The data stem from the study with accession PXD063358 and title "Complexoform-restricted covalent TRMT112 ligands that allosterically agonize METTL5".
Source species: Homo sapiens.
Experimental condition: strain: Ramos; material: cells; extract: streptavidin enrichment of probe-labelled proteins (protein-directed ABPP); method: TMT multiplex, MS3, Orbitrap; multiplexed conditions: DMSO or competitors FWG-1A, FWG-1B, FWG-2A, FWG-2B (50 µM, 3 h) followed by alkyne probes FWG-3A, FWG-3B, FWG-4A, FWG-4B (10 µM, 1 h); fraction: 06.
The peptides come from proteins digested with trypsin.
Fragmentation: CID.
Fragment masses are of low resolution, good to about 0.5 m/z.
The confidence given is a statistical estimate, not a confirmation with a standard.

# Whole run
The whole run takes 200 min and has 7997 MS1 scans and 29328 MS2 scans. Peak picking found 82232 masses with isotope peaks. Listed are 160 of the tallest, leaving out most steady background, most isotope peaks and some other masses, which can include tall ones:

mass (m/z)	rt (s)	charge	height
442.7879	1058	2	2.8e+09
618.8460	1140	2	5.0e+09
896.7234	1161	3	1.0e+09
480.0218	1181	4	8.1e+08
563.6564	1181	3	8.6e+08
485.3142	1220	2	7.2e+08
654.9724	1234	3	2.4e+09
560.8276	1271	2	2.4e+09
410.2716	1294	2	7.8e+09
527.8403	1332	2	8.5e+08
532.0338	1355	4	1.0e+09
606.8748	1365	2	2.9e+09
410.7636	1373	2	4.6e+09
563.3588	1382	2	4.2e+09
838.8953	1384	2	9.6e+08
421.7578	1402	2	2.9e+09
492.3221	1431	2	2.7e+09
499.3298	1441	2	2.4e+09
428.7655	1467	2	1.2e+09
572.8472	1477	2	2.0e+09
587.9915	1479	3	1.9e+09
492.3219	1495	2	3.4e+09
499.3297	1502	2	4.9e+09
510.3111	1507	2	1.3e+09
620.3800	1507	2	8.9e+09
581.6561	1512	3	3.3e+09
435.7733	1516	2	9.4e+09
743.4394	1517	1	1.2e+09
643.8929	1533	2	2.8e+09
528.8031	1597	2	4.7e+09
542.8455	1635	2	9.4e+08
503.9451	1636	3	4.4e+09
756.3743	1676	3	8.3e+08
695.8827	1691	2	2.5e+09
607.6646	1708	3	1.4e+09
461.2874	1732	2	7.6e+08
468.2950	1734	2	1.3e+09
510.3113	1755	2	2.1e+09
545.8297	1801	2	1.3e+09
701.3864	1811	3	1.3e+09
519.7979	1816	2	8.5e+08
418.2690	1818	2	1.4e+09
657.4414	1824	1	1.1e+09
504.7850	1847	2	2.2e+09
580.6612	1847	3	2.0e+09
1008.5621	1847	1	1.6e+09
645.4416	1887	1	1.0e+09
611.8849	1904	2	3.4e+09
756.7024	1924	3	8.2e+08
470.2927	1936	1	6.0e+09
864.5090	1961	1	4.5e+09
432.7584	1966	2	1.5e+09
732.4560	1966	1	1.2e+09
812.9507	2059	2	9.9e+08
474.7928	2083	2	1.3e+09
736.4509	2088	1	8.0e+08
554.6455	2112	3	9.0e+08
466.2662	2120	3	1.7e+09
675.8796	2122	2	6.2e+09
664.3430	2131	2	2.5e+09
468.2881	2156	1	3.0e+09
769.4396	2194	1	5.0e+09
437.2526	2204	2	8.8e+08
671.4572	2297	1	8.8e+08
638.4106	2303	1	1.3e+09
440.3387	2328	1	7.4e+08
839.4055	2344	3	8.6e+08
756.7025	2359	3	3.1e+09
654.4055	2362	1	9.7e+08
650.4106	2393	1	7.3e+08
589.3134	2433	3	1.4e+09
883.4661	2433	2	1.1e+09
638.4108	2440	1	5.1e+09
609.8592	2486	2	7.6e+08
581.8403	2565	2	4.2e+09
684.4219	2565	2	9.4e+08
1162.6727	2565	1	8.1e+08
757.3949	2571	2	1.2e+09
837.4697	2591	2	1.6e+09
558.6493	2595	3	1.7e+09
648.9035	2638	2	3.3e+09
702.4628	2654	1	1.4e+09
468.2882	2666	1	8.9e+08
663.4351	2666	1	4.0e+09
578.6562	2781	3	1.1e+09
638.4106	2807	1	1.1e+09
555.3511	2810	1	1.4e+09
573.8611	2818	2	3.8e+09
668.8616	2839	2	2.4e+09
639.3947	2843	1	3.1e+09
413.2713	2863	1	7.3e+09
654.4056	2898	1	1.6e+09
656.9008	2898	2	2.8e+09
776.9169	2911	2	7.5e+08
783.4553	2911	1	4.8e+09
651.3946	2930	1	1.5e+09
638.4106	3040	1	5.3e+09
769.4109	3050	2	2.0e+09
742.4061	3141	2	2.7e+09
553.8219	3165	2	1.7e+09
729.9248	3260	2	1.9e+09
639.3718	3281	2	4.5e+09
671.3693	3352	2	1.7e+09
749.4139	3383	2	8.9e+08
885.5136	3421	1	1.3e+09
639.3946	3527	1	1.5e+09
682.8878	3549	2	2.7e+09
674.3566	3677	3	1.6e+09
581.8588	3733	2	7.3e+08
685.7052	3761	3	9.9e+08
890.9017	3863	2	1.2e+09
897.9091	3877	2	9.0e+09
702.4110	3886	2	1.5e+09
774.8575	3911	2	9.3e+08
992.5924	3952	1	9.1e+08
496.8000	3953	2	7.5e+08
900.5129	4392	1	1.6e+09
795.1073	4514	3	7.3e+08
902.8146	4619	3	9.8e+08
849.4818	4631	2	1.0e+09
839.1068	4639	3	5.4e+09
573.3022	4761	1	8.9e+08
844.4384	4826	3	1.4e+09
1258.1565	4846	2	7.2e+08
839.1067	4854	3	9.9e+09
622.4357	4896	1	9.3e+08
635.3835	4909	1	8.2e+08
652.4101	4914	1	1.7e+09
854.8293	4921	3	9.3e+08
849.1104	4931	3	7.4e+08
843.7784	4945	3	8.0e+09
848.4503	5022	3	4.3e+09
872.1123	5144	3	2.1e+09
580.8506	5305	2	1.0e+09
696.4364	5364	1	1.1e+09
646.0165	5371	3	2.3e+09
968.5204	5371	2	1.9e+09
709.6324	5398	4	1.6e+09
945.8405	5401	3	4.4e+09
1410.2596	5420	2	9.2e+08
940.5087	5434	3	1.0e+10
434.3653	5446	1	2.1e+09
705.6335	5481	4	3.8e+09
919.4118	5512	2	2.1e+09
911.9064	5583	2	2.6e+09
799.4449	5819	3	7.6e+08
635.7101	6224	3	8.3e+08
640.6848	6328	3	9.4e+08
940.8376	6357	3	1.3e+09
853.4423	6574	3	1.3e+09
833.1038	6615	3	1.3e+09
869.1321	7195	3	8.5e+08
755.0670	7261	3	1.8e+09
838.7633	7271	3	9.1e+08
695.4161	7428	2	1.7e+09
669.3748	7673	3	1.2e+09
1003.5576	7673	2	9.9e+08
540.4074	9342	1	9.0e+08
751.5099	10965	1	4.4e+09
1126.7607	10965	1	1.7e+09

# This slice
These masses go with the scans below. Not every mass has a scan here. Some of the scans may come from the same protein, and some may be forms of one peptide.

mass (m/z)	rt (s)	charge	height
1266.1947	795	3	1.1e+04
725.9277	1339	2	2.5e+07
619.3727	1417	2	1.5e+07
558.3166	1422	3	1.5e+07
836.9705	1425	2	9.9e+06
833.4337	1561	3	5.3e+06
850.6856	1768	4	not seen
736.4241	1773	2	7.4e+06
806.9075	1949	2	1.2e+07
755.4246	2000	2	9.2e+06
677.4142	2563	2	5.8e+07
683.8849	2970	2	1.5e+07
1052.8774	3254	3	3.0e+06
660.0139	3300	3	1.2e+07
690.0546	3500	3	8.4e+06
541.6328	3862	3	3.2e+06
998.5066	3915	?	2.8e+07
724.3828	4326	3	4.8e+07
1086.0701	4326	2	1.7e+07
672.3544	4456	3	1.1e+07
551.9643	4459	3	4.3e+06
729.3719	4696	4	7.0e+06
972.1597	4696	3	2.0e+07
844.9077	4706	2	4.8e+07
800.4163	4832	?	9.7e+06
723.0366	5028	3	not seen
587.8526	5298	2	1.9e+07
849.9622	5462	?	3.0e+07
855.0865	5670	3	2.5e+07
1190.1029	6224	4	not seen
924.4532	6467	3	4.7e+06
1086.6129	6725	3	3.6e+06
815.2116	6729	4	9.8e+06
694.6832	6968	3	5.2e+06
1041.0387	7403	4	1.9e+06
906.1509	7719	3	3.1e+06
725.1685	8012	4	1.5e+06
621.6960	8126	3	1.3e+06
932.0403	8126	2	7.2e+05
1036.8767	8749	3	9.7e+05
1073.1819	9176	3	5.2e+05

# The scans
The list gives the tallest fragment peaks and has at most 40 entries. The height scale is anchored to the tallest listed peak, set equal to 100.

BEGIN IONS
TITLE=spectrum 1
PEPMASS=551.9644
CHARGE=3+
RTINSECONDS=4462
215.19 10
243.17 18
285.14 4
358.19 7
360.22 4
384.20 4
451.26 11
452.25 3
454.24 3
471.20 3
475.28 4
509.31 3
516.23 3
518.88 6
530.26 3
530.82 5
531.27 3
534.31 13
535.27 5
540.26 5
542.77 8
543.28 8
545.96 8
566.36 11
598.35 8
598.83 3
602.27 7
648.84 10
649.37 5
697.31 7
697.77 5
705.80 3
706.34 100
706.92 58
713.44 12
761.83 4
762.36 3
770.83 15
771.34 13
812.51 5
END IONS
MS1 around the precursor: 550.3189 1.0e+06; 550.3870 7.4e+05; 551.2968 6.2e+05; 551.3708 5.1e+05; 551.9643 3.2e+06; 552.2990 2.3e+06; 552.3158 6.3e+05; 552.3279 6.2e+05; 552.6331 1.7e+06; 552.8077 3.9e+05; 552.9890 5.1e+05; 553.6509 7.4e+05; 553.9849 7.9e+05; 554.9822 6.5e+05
Leading candidate: IEDTVFHVFDK(tmtpro)
P(correct): 99%
Peak labels: y1+ (451.26), y2+ (566.36), y3+ (713.44), y4+ (812.51), y5++ (475.28), y7++ (598.35), y8++ (648.84), y9++ (706.34), y10++ (770.83), b2+ (243.17), b3+ (358.19), b10++ (602.27), a2+ (215.19), y1+ 13C (452.25)

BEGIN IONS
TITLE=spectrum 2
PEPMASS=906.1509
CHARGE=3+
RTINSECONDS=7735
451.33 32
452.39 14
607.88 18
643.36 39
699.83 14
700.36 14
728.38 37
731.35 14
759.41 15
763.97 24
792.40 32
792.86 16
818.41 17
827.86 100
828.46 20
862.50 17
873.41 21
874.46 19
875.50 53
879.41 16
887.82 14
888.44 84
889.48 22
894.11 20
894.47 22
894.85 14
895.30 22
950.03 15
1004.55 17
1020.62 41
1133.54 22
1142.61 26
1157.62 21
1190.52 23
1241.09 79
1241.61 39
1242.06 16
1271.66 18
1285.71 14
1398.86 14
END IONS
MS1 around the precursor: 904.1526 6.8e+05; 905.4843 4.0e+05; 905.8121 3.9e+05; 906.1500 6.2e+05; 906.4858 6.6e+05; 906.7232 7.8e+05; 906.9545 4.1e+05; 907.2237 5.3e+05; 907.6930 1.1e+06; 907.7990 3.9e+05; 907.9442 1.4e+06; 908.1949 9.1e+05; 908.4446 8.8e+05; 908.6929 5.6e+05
Leading candidate: (tmtpro)-AQLQQVELALGAGLDSSEQADLR
P(correct): 90%
Peak labels: y6+ (731.35), y7+ (818.41), y9+ (1020.62), y10+ (1133.54), y11+ (1190.52), b5+ (873.41), b8++ (607.88), b9+ (1285.71), b9++ (643.36), b10+ (1398.86), b11++ (728.38), b12++ (763.97), b13++ (792.40), b16++ (950.03), b20++ (1157.62), b22++ (1271.66)

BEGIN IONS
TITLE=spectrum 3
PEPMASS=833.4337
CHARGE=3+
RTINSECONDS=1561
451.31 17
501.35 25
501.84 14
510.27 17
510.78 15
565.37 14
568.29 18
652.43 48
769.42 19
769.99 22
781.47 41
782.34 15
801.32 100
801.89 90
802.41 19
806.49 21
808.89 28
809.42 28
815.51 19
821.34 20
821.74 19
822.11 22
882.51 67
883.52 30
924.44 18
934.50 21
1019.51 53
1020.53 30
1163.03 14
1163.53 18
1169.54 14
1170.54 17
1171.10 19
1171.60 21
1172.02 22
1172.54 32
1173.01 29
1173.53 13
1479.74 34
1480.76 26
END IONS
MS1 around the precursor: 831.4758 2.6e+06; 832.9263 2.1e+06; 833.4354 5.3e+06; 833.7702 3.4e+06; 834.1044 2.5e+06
Leading candidate: (tmtpro)-AESTLQNSSSAVHTESNK(tmtpro)
P(correct): 90%
Peak labels: y1+ (451.31), y2+ (565.37), y3+ (652.43), y4+ (781.47), y5+ (882.51), y6+ (1019.51), y6++ (510.27), b5+ (806.49), b6+ (934.50), b8++ (568.29), b12+ (1479.74), b13++ (808.89), b15++ (924.44), y8-H2O+ (1171.60), y4+ 13C (782.34), y5+ 13C (883.52), y6+ 13C (1020.53), b12+ 13C (1480.76)

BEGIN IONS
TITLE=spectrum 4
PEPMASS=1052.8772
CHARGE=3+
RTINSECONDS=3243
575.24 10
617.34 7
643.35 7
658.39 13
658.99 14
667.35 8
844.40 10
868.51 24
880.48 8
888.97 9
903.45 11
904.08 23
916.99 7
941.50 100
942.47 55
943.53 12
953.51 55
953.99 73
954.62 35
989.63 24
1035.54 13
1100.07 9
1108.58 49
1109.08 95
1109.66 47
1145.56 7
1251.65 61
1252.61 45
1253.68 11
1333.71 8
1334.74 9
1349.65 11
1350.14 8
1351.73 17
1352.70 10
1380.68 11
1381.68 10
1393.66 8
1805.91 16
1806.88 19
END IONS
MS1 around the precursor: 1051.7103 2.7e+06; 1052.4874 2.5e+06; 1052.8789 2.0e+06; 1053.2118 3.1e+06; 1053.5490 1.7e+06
Leading candidate: (tmtpro)-HGGSPQPLATTPLSQEPVNPPSEASPTR
P(correct): 90%
Peak labels: y8+ (844.40), y9+ (941.50), y12+ (1251.65), y13+ (1380.68), y17+ (1805.91), y17++ (903.45), y22++ (1145.56), b6+ (868.51), b9++ (575.24), b11+ (1351.73), b15++ (888.97), b16++ (953.51), b19++ (1109.08), y27-NH3++ (1350.14), b11-H2O+ (1333.71), b11-NH3+ (1334.74), b11-H2O++ (667.35), b19-NH3++ or b19-H2O++ (1100.07), y9+ 13C (942.47), y12+ 13C (1252.61), b11+ 13C (1352.70), y13+ 13C (1381.68), y17+ 13C (1806.88)

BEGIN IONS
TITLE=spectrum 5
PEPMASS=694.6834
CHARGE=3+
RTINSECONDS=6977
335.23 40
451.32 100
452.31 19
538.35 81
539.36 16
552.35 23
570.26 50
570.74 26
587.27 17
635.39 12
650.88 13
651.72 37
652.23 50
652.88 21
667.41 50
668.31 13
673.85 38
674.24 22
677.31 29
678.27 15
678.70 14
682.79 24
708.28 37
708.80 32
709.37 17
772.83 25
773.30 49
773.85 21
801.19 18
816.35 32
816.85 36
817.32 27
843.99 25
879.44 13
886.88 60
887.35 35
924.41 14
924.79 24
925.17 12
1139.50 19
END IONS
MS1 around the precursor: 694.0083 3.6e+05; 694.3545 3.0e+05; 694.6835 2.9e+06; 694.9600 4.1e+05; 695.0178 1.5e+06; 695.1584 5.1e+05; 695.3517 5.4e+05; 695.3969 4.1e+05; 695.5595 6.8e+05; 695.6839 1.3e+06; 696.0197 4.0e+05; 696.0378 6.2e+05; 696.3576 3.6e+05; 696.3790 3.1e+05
Leading candidate: (tmtpro)-DVC(cam)EAMEYLESK(tmtpro)
P(correct): 90%
Peak labels: y1+ (451.32), y2+ (538.35), y3+ (667.41), b5+ (879.44), b7+ (1139.50), b7++ (570.26), b8++ (652.23), b9++ (708.28), b10++ (773.30), b11++ (816.85), y1+ 13C (452.31), y2+ 13C (539.36), y3+ 13C (668.31)

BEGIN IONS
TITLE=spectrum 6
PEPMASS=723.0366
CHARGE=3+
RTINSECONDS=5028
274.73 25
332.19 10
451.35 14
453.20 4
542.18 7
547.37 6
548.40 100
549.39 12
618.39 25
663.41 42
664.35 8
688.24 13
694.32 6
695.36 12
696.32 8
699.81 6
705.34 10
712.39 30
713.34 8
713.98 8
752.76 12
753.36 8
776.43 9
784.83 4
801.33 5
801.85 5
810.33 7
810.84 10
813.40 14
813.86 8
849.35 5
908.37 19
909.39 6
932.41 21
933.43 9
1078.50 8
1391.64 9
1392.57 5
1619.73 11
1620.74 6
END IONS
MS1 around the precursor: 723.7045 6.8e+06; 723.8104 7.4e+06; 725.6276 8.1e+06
Leading candidate: NAPSTAGLGYGSWEIDPK(tmtpro)
P(correct): 99%
Peak labels: y1+ (451.35), y2+ (548.40), y2++ (274.73), y3+ (663.41), y3++ (332.19), y4+ (776.43), y8++ (618.39), y9++ (699.81), y11++ (784.83), y12++ (813.40), b6+ (542.18), b8+ (712.39), b10+ (932.41), b14+ (1391.64), b15++ (752.76), b16+ (1619.73), b16++ (810.84), b8-H2O+ (694.32), b8-NH3+ (695.36), b16-H2O++ (801.33), y2+ 13C (549.39), y3+ 13C (664.35), b8+ 13C (713.34), b10+ 13C (933.43), b14+ 13C (1392.57), b16+ 13C (1620.74)

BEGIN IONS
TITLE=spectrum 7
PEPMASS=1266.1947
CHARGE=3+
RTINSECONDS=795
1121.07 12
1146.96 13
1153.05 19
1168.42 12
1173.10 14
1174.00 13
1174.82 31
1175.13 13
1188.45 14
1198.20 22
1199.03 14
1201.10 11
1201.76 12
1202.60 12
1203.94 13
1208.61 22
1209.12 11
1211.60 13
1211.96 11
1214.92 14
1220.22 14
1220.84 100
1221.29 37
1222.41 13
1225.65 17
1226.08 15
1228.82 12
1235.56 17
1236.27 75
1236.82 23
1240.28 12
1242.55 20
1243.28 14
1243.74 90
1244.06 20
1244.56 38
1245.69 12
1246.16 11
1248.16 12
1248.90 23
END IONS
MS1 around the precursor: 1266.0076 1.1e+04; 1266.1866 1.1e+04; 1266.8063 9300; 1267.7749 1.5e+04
Leading candidate: unidentified

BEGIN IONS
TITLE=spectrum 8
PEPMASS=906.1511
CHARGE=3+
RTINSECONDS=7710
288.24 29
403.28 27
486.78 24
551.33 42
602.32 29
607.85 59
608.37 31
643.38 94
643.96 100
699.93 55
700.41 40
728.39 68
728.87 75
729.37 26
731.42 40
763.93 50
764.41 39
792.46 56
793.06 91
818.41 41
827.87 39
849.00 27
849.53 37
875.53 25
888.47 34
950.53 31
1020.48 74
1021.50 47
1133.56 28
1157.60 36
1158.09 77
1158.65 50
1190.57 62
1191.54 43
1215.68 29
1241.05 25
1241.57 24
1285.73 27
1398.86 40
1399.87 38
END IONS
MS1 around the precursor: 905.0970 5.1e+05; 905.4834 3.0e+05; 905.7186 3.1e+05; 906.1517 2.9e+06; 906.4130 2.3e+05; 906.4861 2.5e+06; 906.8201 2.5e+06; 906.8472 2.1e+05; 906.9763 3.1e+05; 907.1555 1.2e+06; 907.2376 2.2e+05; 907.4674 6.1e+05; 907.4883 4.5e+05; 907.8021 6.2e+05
The same precursor as scan 2 and at about the same time. Shared peaks include scan 2's b12++, b13++, b20++, y6+, y7+, y9+, y10+ and y11+.
Leading candidate: (tmtpro)-AQLQQVELALGAGLDSSEQADLR
P(correct): 90%
Peak labels: y2+ (288.24), y3+ (403.28), y5+ (602.32), y6+ (731.42), y7+ (818.41), y9+ (1020.48), y10+ (1133.56), y11+ (1190.57), b6++ (486.78), b9+ (1285.73), b10+ (1398.86), b11++ (728.87), b12++ (763.93), b13++ (792.46), b14++ (849.00), b20++ (1158.09), y9+ 13C (1021.50), y11+ 13C (1191.54), b10+ 13C (1399.87)

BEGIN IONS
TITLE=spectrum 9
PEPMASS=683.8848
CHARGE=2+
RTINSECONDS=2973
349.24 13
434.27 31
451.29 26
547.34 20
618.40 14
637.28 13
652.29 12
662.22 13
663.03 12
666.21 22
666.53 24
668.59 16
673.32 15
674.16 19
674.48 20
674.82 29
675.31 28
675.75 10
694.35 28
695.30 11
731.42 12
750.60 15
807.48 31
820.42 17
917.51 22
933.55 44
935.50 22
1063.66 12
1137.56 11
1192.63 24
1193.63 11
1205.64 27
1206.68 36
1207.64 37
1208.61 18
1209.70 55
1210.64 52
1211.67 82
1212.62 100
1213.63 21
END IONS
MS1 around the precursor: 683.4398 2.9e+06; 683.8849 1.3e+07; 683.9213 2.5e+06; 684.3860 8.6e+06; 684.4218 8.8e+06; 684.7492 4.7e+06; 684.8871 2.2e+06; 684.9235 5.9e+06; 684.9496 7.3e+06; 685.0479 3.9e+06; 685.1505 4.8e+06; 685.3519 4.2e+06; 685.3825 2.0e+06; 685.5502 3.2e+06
Leading candidate: (tmtpro)-ELFIQQER
P(correct): 99%
Peak labels: y5+ (673.32), y6+ (820.42), y7+ (933.55), b1+ (434.27), b2+ (547.34), b3+ (694.35), b4+ (807.48), b5+ (935.50), b6+ (1063.66), b7+ (1192.63), b5-H2O+ (917.51), a3+ (666.53), parent-H2O++ (674.82), b3+ 13C (695.30), b7+ 13C (1193.63)

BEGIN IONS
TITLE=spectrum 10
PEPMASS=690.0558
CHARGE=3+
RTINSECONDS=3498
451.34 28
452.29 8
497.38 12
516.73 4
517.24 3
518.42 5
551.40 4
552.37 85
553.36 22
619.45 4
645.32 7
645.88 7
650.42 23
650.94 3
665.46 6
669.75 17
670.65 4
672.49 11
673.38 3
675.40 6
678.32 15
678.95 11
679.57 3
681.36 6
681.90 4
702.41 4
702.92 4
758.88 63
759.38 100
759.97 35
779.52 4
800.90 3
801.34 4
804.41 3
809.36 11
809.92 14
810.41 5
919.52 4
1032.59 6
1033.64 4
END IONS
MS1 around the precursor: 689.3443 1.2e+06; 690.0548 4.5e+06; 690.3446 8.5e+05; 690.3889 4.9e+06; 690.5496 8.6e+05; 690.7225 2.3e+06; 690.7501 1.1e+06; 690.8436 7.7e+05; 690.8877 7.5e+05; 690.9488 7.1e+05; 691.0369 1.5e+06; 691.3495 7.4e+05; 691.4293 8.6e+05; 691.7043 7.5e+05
Leading candidate: (tmtpro)-NVTANDLQENITK(tmtpro)
P(correct): 99%
Peak labels: y1+ (451.34), y2+ (552.37), y3+ (665.46), y4+ (779.52), b2+ (518.42), b3+ (619.45), b5+ (804.41), b6+ (919.52), b7+ (1032.59), b9++ (645.32), b10++ (702.41), b11++ (759.38), b12++ (809.92), b4-H2O+ (672.49), y1+ 13C (452.29), y2+ 13C (553.36), b7+ 13C (1033.64)

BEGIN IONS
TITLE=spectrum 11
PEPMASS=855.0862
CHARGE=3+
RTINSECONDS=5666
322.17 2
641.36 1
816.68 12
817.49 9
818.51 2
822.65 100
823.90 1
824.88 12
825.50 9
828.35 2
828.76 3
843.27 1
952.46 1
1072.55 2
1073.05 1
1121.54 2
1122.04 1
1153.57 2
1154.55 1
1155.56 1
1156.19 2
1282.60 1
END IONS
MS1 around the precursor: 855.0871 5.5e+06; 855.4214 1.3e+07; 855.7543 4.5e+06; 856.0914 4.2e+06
Leading candidate: (tmtpro)-ELSNS(ph)PLRENSFGSPLEFR
P(correct): 45%
Alternatives: (tmtpro)-ELS(ph)NSPLRENSFGSPLEFR (40%)
The fragments leave the site open.
Peak labels for the first candidate: y10+ (1153.57), y11+ (1282.60), y14++ (824.88), y14-NH3++ (816.68), parent-H3PO4+++ (822.65), y10+ 13C (1154.55)

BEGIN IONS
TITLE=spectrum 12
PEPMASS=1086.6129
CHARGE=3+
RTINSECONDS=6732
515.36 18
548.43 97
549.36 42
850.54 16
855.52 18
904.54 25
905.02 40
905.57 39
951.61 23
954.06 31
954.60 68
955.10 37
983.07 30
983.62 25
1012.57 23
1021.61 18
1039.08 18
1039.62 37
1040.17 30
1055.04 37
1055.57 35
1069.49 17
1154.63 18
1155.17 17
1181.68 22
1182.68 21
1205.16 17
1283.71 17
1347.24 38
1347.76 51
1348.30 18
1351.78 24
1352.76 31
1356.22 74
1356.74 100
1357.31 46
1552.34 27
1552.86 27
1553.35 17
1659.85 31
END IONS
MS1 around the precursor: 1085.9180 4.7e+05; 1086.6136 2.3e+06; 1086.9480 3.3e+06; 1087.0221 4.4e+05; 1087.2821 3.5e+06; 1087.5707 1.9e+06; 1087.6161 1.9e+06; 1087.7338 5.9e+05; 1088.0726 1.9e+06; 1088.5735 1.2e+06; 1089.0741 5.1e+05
Leading candidate: (tmtpro)-EQTIEIK(tmtpro)EEVVGLTETSSQPK(tmtpro)
P(correct): 90%
Peak labels: y2+ (548.43), y5+ (850.54), y6+ (951.61), y8+ (1181.68), y10+ (1351.78), b5+ (905.57), b11++ (954.06), b13++ (1039.08), b15++ (1154.63), b16++ (1205.16), b19++ (1356.22), y14++ or b10++ (904.54), y2+ 13C (549.36), y8+ 13C (1182.68)

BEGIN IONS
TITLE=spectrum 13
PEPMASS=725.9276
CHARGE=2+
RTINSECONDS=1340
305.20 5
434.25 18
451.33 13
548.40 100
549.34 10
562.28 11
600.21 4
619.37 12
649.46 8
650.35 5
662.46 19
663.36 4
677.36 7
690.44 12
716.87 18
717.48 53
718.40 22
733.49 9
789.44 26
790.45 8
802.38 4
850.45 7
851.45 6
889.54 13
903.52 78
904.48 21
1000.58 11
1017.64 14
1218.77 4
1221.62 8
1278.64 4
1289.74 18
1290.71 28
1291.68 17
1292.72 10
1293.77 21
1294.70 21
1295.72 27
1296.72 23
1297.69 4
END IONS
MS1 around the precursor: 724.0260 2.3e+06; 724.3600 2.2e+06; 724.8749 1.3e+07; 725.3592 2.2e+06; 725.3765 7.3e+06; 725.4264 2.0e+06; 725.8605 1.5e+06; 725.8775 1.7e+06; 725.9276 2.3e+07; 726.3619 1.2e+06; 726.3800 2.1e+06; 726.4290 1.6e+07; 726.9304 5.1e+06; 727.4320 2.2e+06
Leading candidate: (tmtpro)-EAQAGAAPK(tmtpro)
P(correct): 35%
Alternatives: (tmtpro)-EESRPPK(tmtpro) (25%)
Another sequence also explains some of the peaks.
Peak labels for the first candidate: y1+ (451.33), y2+ (548.40), y3+ (619.37), y4+ (690.44), y8+ (1017.64), b1+ (434.25), b7+ (903.52), b8+ (1000.58), parent-H2O++ (716.87), y2+ 13C (549.34), b7+ 13C (904.48)

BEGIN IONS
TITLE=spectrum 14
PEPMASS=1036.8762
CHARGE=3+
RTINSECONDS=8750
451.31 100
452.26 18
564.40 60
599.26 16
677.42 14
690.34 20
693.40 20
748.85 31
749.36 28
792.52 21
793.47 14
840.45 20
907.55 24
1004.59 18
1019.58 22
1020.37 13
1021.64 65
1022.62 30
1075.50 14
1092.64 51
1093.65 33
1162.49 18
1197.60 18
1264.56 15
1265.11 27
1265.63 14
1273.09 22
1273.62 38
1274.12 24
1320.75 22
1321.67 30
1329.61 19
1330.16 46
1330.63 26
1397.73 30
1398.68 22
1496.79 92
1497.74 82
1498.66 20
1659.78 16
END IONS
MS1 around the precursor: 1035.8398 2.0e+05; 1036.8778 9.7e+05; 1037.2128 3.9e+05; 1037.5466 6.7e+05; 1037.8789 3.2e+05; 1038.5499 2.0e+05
Leading candidate: (tmtpro)-SSTLFNNESLVYEDIANDDLLK(tmtpro)
P(correct): 99%
Peak labels: y1+ (451.31), y2+ (564.40), y3+ (677.42), y4+ (792.52), y5+ (907.55), y6+ (1021.64), y7+ (1092.64), y9+ (1320.75), y19++ (1265.11), b4+ (693.40), b5+ (840.45), b8+ (1197.60), b10+ (1397.73), b11+ (1496.79), b11++ (748.85), b12+ (1659.78), b20++ (1273.09), b21++ (1330.16), y6-NH3+ (1004.59), y1+ 13C (452.26), y4+ 13C (793.47), y6+ 13C (1022.62), y7+ 13C (1093.65), b10+ 13C (1398.68), b11+ 13C (1497.74)

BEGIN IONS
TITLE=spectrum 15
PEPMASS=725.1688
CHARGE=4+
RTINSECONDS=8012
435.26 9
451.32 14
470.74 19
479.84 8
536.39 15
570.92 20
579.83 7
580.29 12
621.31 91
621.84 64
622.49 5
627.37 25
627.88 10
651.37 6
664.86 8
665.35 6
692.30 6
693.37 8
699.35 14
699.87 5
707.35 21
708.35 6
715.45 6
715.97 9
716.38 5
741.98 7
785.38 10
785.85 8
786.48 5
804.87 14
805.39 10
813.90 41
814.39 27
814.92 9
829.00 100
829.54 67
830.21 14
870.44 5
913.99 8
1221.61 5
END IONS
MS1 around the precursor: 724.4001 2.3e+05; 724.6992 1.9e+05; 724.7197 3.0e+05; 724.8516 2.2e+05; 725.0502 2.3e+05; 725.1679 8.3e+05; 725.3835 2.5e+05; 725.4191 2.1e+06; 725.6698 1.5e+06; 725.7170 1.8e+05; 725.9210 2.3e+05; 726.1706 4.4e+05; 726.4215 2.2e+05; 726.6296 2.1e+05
Leading candidate: (tmtpro)-IALALTAISLGTARPPPSM(ox)SAAGLAAR
P(correct): 90%
Peak labels: y13++ (621.31), y14++ (699.87), y16++ (785.38), y17++ (813.90), y18++ (870.44), y19++ (913.99), b8++ (536.39), b14++ (829.00), y17-H2O++ (804.87), b13-H2O++ (741.98)

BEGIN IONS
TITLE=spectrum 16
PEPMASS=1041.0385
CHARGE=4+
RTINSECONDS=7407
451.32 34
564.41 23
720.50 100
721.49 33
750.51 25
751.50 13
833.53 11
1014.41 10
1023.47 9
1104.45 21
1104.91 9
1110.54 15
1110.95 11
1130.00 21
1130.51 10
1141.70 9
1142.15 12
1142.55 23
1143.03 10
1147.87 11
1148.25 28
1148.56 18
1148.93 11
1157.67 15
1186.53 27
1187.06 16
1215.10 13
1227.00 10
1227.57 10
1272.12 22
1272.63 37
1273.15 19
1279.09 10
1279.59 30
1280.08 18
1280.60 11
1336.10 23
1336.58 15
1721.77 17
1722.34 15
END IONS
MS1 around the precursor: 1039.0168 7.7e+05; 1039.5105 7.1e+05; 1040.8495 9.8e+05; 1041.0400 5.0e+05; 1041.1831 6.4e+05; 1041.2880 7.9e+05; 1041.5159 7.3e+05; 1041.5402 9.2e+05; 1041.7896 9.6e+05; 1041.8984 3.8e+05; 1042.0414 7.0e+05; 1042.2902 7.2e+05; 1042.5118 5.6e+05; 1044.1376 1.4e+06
Leading candidate: (tmtpro)-ALDELM(ox)DGDIIVFQK(tmtpro)DDPENDNSELPTAK(tmtpro)
P(correct): 90%
Peak labels: y1+ (451.32), y4+ (720.50), y5+ (833.53), y17++ (1279.09), b16++ (1215.10), b17++ (1272.63), b25++ (1721.77), b15-H2O++ (1148.25), y4+ 13C (721.49)

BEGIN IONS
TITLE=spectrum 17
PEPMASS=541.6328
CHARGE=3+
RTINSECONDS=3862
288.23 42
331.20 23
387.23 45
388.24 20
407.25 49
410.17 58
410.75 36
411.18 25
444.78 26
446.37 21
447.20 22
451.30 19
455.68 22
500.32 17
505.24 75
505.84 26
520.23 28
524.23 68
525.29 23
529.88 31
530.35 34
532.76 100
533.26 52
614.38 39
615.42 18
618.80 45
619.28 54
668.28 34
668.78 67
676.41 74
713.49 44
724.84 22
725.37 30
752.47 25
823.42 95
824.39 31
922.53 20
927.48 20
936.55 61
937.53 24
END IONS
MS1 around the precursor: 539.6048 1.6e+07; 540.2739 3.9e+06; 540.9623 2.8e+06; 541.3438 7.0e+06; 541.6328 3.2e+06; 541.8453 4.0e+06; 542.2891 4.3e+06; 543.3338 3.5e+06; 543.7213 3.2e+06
Leading candidate: (tmtpro)-EASSC(cam)AVNLVLR
P(correct): 90%
Peak labels: y2+ (288.23), y3+ (387.23), y4+ (500.32), y5+ (614.38), y6+ (713.49), b6++ (455.68), b9++ (619.28), b10++ (668.78), b11++ (725.37), y8-NH3+ (927.48), b6-H2O++ or b6-NH3++ (447.20), b2+ or b7++ (505.24), y5+ 13C (615.42)

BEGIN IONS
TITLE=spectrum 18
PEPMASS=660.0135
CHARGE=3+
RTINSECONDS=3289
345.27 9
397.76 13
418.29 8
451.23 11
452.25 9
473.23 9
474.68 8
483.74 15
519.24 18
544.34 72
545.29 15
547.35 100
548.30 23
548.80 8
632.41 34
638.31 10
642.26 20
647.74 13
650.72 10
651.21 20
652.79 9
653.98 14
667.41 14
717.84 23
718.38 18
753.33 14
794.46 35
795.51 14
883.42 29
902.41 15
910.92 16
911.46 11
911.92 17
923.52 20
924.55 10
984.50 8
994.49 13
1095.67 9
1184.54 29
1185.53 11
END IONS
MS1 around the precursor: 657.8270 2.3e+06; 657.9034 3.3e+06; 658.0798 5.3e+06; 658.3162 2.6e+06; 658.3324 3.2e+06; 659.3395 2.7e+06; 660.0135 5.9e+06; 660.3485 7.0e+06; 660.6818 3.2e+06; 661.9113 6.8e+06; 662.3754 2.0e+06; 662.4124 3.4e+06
Leading candidate: (tmtpro)-FTNSETAEHIAQGLR
P(correct): 99%
Peak labels: y3+ (345.27), y4+ (473.23), y5+ (544.34), y7+ (794.46), y7++ (397.76), y8+ (923.52), y9+ (994.49), y10+ (1095.67), b3+ (667.41), b5+ (883.42), b6+ (984.50), b8+ (1184.54), b10++ (717.84), b11++ (753.33), b14++ (902.41), b7-H2O++ (519.24), parent-H2O+++ (653.98), y5+ 13C (545.29), y7+ 13C (795.51), y8+ 13C (924.55), b8+ 13C (1185.53)

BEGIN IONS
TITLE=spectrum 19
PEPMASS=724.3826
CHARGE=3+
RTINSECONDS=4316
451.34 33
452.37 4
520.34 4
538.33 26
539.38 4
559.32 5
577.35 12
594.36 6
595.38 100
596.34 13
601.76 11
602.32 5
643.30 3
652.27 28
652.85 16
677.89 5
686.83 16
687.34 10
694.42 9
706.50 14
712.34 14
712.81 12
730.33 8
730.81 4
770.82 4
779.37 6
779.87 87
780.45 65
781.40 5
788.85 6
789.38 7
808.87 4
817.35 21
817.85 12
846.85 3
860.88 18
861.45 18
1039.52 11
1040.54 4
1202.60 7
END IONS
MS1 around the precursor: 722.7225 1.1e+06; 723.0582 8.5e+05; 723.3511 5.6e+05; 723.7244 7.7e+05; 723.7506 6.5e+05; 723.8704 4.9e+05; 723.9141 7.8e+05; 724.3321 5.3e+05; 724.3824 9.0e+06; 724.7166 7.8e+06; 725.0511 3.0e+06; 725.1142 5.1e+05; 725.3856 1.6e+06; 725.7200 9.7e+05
Leading candidate: (tmtpro)-YVLDDEYTSSVGSK(tmtpro)
P(correct): 99%
Peak labels: y1+ (451.34), y2+ (538.33), y3+ (595.38), y4+ (694.42), b6+ (1039.52), b7+ (1202.60), b7++ (601.76), b8++ (652.27), b11++ (789.38), b12++ (817.35), b13++ (860.88), y3-H2O+ (577.35), b8-H2O++ (643.30), b9-H2O++ (686.83), b10-H2O++ (730.33), b11-H2O++ (779.87), y1+ 13C (452.37), y3+ 13C (596.34), b6+ 13C (1040.54)

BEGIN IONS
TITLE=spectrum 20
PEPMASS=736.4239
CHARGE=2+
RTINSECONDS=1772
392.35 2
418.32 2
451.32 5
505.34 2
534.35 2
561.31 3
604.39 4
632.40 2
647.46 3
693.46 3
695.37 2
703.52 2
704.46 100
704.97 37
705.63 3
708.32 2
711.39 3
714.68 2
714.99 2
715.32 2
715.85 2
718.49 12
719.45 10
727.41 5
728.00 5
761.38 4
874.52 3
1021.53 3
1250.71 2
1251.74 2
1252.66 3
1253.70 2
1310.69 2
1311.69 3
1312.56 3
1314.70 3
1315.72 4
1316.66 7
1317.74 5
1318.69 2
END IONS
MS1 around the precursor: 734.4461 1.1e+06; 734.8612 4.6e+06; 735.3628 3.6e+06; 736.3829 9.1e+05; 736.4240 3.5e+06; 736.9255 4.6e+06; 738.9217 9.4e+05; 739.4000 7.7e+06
Leading candidate: (tmtpro)-GAQAELM(ox)K(tmtpro)
P(correct): 70%
Alternatives: (tmtpro)-AQQELM(ox)K(tmtpro) (20%)
Another sequence also explains some of the peaks.
Peak labels for the first candidate: y1+ (451.32), y3+ (711.39), b3+ (561.31), b4+ (632.40), b5+ (761.38), b6+ (874.52), y3-H2O+ (693.46), a4+ (604.39), parent-H2O++ (727.41)

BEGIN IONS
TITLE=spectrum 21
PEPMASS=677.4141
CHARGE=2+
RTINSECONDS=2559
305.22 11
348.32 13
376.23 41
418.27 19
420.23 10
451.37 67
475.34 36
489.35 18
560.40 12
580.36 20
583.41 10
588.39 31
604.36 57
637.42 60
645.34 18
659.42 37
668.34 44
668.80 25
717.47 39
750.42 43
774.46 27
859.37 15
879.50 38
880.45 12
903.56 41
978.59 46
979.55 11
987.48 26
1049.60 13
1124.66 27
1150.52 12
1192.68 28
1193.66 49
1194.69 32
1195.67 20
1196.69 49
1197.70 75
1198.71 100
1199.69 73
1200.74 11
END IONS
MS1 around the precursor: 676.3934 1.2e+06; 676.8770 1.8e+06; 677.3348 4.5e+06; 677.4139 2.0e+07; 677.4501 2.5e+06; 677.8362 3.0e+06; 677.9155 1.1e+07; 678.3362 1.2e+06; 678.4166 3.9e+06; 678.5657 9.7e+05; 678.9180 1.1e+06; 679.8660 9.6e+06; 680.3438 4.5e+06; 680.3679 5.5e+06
Leading candidate: (tmtpro)-AVELGEK(tmtpro)
P(correct): 99%
Peak labels: y1+ (451.37), y2+ (580.36), y3+ (637.42), y4+ (750.42), y5+ (879.50), y6+ (978.59), b1+ (376.23), b2+ (475.34), b3+ (604.36), b4+ (717.47), b5+ (774.46), b6+ (903.56), a1+ (348.32), parent-H2O++ (668.34), y5+ 13C (880.45), y6+ 13C (979.55)

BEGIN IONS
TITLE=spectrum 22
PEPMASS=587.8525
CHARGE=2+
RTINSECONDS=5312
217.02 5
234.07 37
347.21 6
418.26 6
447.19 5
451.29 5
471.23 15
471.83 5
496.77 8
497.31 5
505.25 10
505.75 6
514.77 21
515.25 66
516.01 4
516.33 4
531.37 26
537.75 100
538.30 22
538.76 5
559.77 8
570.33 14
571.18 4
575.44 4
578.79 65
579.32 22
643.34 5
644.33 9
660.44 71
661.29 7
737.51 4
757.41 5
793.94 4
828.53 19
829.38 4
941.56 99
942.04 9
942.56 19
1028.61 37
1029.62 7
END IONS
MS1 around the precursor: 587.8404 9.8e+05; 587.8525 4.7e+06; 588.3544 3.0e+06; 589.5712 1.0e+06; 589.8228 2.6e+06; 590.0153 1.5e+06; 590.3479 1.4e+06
Leading candidate: (tmtpro)-LLEPALSQ
P(correct): 99%
Peak labels: y2+ (234.07), y3+ (347.21), y5+ (515.25), y6+ (644.33), b2+ (531.37), b3+ (660.44), b5+ (828.53), b6+ (941.56), b7+ (1028.61), y2-NH3+ (217.02), y5-H2O+ (497.31), parent-H2O++ (578.79), b3+ 13C (661.29), b5+ 13C (829.38), b7+ 13C (1029.62)

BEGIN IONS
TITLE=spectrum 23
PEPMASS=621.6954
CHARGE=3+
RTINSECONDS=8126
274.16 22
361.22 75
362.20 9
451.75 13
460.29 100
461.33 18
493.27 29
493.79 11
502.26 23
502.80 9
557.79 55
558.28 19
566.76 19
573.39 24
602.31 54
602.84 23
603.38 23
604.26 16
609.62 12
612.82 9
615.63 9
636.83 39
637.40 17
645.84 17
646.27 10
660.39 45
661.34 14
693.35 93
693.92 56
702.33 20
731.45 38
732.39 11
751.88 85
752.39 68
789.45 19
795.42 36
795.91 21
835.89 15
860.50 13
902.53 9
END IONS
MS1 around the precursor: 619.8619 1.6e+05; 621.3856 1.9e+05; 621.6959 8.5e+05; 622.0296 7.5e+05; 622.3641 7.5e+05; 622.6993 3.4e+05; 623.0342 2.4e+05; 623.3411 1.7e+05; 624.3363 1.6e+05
Leading candidate: (tmtpro)-ELIELTEASLVSVR
P(correct): 99%
Peak labels: y2+ (274.16), y3+ (361.22), y4+ (460.29), y5+ (573.39), y7+ (731.45), y8+ (860.50), b4+ (789.45), b5+ (902.53), b7++ (566.76), b9++ (645.84), b10++ (702.33), b11++ (751.88), b12++ (795.42), b7-H2O++ (557.79), b9-H2O++ (636.83), b10-H2O++ (693.35), y11++ or b8++ (602.31), y6+ or b3+ (660.39), y3+ 13C (362.20), y4+ 13C (461.33), y7+ 13C (732.39)

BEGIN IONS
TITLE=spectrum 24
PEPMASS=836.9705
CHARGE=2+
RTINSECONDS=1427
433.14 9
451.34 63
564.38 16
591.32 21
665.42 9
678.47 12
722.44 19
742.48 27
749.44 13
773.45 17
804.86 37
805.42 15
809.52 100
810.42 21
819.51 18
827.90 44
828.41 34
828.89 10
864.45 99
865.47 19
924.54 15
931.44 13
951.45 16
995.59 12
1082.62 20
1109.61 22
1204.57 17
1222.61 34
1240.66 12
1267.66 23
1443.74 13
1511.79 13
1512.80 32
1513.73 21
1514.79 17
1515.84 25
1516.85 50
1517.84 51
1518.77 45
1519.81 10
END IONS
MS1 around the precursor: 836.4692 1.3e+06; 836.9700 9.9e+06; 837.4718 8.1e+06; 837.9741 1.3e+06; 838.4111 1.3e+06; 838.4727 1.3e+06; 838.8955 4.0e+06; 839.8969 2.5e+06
Leading candidate: (tmtpro)-TGQSADSGTIK(tmtpro)
P(correct): 99%
Peak labels: y1+ (451.34), y2+ (564.38), y3+ (665.42), y4+ (722.44), y5+ (809.52), y6+ (924.54), y7+ (995.59), y8+ (1082.62), y10+ (1267.66), b3+ (591.32), b4+ (678.47), b5+ (749.44), b6+ (864.45), b7+ (951.45), b9+ (1109.61), b10+ (1222.61), b10-H2O+ (1204.57), parent-H2O++ (827.90), y5+ 13C (810.42), b6+ 13C (865.47)

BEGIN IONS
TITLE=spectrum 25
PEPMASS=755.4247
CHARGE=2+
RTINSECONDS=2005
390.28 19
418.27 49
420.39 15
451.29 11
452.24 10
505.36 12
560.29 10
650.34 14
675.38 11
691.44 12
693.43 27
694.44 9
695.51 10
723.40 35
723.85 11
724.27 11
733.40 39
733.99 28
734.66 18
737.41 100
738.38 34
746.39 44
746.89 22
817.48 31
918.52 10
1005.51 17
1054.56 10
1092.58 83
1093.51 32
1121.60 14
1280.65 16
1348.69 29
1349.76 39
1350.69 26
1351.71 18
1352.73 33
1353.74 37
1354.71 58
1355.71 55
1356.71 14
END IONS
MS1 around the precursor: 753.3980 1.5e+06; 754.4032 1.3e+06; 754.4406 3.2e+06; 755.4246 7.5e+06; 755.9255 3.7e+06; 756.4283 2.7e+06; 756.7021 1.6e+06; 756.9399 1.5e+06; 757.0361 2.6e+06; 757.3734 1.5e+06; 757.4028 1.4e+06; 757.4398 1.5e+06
Leading candidate: (tmtpro)-ISSTPTTETIR
P(correct): 99%
Peak labels: y7+ (817.48), y8+ (918.52), y9+ (1005.51), y10+ (1092.58), b1+ (418.27), b2+ (505.36), b4+ (693.43), b8+ (1121.60), b4-H2O+ (675.38), a1+ (390.28), parent-H2O++ (746.39), b4+ 13C (694.44), y10+ 13C (1093.51)

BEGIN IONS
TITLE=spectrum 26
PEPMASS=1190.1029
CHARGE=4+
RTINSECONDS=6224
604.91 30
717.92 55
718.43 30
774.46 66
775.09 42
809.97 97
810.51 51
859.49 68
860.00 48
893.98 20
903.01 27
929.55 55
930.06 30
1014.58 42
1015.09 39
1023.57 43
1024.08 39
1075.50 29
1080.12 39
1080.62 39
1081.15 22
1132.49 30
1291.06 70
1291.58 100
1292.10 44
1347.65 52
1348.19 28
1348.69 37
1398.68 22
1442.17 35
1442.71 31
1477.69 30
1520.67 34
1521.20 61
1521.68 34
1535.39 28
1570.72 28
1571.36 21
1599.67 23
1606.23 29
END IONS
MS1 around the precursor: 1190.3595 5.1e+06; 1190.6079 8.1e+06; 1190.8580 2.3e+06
Leading candidate: (tmtpro)-VK(tmtpro)EENPEIAVSASTIPEQIQSLSVHDSQGPPNANEDYR
P(correct): 90%
Peak labels: y9+ (1075.50), y10+ (1132.49), y14+ (1599.67), y23++ (1291.58), y26++ (1442.17), y28++ (1521.20), y28+++ (1014.58), y30++ (1606.23), b5++ (604.91), b7++ (717.92), b8++ (774.46), b9++ (809.97), b10++ (859.49), b11++ (903.01), y12+ or y24++ (1347.65), y27++ or b22-H2O++ (1477.69), y29++ or b24-H2O++ (1570.72)

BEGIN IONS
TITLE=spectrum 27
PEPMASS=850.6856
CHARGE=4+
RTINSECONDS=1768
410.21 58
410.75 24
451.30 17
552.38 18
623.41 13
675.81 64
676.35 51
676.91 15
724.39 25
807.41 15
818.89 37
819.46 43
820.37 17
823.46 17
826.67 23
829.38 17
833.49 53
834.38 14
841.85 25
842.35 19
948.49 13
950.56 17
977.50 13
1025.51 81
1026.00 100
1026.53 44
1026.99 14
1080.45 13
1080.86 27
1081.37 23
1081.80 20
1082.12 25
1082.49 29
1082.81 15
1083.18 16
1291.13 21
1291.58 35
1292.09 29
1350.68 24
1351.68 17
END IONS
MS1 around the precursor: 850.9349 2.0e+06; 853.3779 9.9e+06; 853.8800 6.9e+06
Leading candidate: (tmtpro)-RGEGDAPFSEPGTTSTQRPSSPETATK(tmtpro)
P(correct): 90%
Peak labels: y1+ (451.30), y2+ (552.38), y3+ (623.41), y4+ (724.39), y6+ (950.56), y16++ (977.50), y17++ (1026.00), y22++ (1291.58), b5+ (819.46), b5++ (410.21), b10+ (1350.68), b10++ (675.81), b5+ 13C (820.37), b10+ 13C (1351.68)

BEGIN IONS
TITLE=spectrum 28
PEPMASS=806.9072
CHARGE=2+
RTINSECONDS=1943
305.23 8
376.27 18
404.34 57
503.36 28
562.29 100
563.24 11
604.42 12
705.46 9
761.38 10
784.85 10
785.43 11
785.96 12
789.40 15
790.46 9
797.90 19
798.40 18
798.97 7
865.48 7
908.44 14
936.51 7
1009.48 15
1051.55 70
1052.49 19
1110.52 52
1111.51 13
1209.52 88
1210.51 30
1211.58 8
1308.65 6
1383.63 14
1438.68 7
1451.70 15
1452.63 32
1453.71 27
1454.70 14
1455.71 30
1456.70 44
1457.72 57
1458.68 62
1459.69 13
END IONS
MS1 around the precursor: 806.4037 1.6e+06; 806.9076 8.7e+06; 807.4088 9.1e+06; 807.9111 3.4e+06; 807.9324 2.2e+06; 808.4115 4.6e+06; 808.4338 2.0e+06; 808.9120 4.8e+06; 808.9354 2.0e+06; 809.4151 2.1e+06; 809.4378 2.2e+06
Leading candidate: (tmtpro)-VVTTC(cam)ADC(cam)NLR
P(correct): 99%
Peak labels: y4+ (562.29), y7+ (908.44), y8+ (1009.48), y9+ (1110.52), y10+ (1209.52), b1+ (404.34), b2+ (503.36), b3+ (604.42), b4+ (705.46), b5+ (865.48), b6+ (936.51), b7+ (1051.55), b8+ (1211.58), b10+ (1438.68), b9-NH3+ (1308.65), a1+ (376.27), parent-H2O++ (797.90), y4+ 13C (563.24), b7+ 13C (1052.49), y9+ 13C (1111.51), y10+ 13C (1210.51)

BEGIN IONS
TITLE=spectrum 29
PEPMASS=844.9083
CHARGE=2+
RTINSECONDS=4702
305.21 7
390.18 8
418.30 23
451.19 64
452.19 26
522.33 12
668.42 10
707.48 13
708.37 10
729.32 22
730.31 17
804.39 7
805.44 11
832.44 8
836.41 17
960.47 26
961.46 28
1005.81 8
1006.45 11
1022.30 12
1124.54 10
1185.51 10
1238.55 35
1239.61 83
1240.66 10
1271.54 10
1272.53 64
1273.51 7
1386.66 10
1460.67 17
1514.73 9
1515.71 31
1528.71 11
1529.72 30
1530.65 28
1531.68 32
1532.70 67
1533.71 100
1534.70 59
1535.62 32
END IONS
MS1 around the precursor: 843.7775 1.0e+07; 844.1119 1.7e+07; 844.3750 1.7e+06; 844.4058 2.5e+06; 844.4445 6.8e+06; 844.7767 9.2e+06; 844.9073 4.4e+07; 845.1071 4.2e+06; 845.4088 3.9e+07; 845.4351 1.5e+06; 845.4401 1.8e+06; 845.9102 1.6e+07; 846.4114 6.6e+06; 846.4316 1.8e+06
Leading candidate: (tmtpro)-LSYYEYDFER
P(correct): 99%
Peak labels: y3+ (451.19), y5+ (729.32), y9+ (1271.54), b1+ (418.30), b3+ (668.42), b5+ (960.47), b7+ (1238.55), b9+ (1514.73), a1+ (390.18), y3+ 13C (452.19)

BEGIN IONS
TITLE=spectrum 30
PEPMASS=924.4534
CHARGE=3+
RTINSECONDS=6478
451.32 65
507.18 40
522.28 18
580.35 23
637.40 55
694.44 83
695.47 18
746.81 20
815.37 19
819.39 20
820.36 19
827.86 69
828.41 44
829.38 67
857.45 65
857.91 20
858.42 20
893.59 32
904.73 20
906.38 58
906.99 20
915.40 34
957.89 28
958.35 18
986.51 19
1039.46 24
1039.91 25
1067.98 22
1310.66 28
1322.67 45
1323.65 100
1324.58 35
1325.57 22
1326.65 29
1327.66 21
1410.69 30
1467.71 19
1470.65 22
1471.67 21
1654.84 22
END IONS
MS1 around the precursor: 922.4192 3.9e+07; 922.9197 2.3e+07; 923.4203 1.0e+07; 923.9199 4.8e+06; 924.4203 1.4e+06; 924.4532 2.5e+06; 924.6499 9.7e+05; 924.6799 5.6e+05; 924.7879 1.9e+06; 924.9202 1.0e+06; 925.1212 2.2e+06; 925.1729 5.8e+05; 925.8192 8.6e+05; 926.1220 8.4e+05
Leading candidate: (tmtpro)-AFTEANDGSLC(cam)LAMEYGGEK(tmtpro)
P(correct): 90%
Peak labels: y1+ (451.32), y2+ (580.35), y3+ (637.40), y4+ (694.44), y5+ (857.45), y6+ (986.51), b10+ (1310.66), b11+ (1470.65), b13+ (1654.84), b13++ (827.86), b14++ (893.59), b15++ (957.89), b16++ (1039.91), b17++ (1067.98), b13-H2O++ or b13-NH3++ (819.39), y4+ 13C (695.47), b11+ 13C (1471.67)

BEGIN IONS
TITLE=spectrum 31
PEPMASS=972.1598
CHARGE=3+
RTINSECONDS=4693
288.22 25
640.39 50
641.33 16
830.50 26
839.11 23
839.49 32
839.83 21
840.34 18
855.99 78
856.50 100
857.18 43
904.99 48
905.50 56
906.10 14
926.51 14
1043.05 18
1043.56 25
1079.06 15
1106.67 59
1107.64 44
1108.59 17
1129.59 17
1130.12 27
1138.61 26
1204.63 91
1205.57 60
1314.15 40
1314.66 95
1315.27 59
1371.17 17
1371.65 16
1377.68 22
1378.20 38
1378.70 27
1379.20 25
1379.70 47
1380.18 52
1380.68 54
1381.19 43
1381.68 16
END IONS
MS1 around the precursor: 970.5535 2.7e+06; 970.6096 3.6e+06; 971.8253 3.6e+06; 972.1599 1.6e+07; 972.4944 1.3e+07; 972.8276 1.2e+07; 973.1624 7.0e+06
Leading candidate: (tmtpro)-GYDQSAYDGK(tmtpro)DYIALNEDLR
P(correct): 90%
Peak labels: y2+ (288.22), y7+ (830.50), y9+ (1106.67), y12++ (855.99), b3+ (640.39), b6+ (926.51), b8+ (1204.63), b11++ (904.99), b13++ (1043.05), b18++ (1314.15), b19++ (1371.17), b3+ 13C (641.33), y9+ 13C (1107.64), b8+ 13C (1205.57)

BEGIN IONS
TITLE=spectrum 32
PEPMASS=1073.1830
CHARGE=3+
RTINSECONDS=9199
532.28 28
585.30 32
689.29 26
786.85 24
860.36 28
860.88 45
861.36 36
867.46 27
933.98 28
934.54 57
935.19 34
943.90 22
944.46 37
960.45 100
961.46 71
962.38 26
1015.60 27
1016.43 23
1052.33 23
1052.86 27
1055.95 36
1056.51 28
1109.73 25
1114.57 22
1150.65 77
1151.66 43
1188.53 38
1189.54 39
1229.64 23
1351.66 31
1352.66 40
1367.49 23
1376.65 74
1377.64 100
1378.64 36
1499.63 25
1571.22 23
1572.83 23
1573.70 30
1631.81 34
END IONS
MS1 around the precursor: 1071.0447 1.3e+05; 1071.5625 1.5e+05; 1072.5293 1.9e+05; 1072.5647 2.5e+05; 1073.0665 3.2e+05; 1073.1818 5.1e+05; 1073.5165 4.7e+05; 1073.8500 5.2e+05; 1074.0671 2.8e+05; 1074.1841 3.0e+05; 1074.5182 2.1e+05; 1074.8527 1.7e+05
Leading candidate: (tmtpro)-LNPQEEVDM(ox)PVFFYIDPEFAEDPR
P(correct): 90%
Peak labels: y8+ (960.45), y10+ (1188.53), y11+ (1351.66), y17++ (1052.86), b2+ (532.28), b7+ (1114.57), b8+ (1229.64), b9+ (1376.65), b11+ (1572.83), b11++ (786.85), b12++ (860.88), b13++ (933.98), b6+ or b14++ (1015.60), y8+ 13C (961.46)

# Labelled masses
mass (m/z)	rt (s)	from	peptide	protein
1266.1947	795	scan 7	unassigned	-
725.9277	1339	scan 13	(tmtpro)-EAQAGAAPK(tmtpro) (only a guess)	-
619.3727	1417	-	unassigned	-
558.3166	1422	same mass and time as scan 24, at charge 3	(tmtpro)-TGQSADSGTIK(tmtpro)	GOPC
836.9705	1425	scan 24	(tmtpro)-TGQSADSGTIK(tmtpro)	GOPC
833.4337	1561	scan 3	(tmtpro)-AESTLQNSSSAVHTESNK(tmtpro)	WDR76
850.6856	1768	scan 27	(tmtpro)-RGEGDAPFSEPGTTSTQRPSSPETATK(tmtpro)	SRRM2
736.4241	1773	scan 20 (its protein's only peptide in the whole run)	(tmtpro)-GAQAELM(ox)K(tmtpro) (uncertain)	CAMK4, if the peptide is right (rests on one peptide)
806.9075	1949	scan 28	(tmtpro)-VVTTC(cam)ADC(cam)NLR	WDR76
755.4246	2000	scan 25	(tmtpro)-ISSTPTTETIR	ATAD5
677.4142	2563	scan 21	(tmtpro)-AVELGEK(tmtpro)	USP7
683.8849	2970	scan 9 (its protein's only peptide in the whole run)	(tmtpro)-ELFIQQER	LNPEP (rests on one peptide)
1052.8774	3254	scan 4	(tmtpro)-HGGSPQPLATTPLSQEPVNPPSEASPTR	SRRM2
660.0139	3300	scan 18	(tmtpro)-FTNSETAEHIAQGLR	BTK
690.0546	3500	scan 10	(tmtpro)-NVTANDLQENITK(tmtpro)	ARHGAP19
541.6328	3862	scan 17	(tmtpro)-EASSC(cam)AVNLVLR	STK39
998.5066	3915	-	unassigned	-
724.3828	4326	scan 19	(tmtpro)-YVLDDEYTSSVGSK(tmtpro)	BTK
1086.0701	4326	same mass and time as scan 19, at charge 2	(tmtpro)-YVLDDEYTSSVGSK(tmtpro)	BTK
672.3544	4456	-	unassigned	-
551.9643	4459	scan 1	IEDTVFHVFDK(tmtpro)	DIS3
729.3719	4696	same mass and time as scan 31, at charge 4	(tmtpro)-GYDQSAYDGK(tmtpro)DYIALNEDLR	HLA-C
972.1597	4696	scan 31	(tmtpro)-GYDQSAYDGK(tmtpro)DYIALNEDLR	HLA-C
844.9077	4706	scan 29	(tmtpro)-LSYYEYDFER	BTK
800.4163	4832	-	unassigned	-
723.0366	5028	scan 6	NAPSTAGLGYGSWEIDPK(tmtpro)	BTK
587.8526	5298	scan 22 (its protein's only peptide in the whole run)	(tmtpro)-LLEPALSQ	FPGS (rests on one peptide)
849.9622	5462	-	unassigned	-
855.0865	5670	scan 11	(tmtpro)-ELSNS(ph)PLRENSFGSPLEFR (site uncertain)	SRRM2
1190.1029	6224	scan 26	(tmtpro)-VK(tmtpro)EENPEIAVSASTIPEQIQSLSVHDSQGPPNANEDYR	STK39
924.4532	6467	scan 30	(tmtpro)-AFTEANDGSLC(cam)LAMEYGGEK(tmtpro)	PBK
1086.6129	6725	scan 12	(tmtpro)-EQTIEIK(tmtpro)EEVVGLTETSSQPK(tmtpro)	MS4A1
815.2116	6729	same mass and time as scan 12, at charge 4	(tmtpro)-EQTIEIK(tmtpro)EEVVGLTETSSQPK(tmtpro)	MS4A1
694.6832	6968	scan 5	(tmtpro)-DVC(cam)EAMEYLESK(tmtpro)	BTK
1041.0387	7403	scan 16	(tmtpro)-ALDELM(ox)DGDIIVFQK(tmtpro)DDPENDNSELPTAK(tmtpro)	USP7
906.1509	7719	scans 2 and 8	(tmtpro)-AQLQQVELALGAGLDSSEQADLR	ZGPAT
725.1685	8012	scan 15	(tmtpro)-IALALTAISLGTARPPPSM(ox)SAAGLAAR	SRRM2
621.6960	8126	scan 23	(tmtpro)-ELIELTEASLVSVR	ZGPAT
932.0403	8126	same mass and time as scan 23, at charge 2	(tmtpro)-ELIELTEASLVSVR	ZGPAT
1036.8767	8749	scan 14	(tmtpro)-SSTLFNNESLVYEDIANDDLLK(tmtpro)	ATAD5
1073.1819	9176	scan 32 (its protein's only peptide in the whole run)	(tmtpro)-LNPQEEVDM(ox)PVFFYIDPEFAEDPR	COX11 (rests on one peptide)

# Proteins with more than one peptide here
- Scans 2, 8 and 23: 2 peptides of Zinc finger CCCH-type with G patch domain-containing protein (ZGPAT, Q8N5A5). These scans cover residues 15-37 and 45-58 of its 531 residues.
- Scans 3 and 28: 2 peptides of WD repeat-containing protein 76 (WDR76, Q9H967). These scans cover residues 105-122 and 511-521 of its 626 residues.
- Scans 4, 11, 15 and 27: 4 peptides of Serine/arginine repetitive matrix protein 2 (SRRM2, Q9UQ35). These scans cover residues 303-329, 374-401, 1316-1334 and 2181-2207 of its 2752 residues.
- Scans 5, 6, 18, 19 and 29: 5 peptides of Tyrosine-protein kinase BTK (BTK, Q06187). These scans cover residues 37-46, 383-400, 504-515, 545-558 and 601-615 of its 659 residues.
- Scans 14 and 25: 2 peptides of ATPase family AAA domain-containing protein 5 (ATAD5, Q96QE3). These scans cover residues 530-551 and 600-610 of its 1844 residues.
- Scans 16 and 21: 2 peptides of Ubiquitin carboxyl-terminal hydrolase 7 (USP7, Q93009). These scans cover residues 756-784 and 928-934 of its 1102 residues.
- Scans 17 and 26: 2 peptides of STE20/SPS1-related proline-alanine-rich protein kinase (STK39, Q9UEW8). These scans cover residues 408-457 of its 545 residues.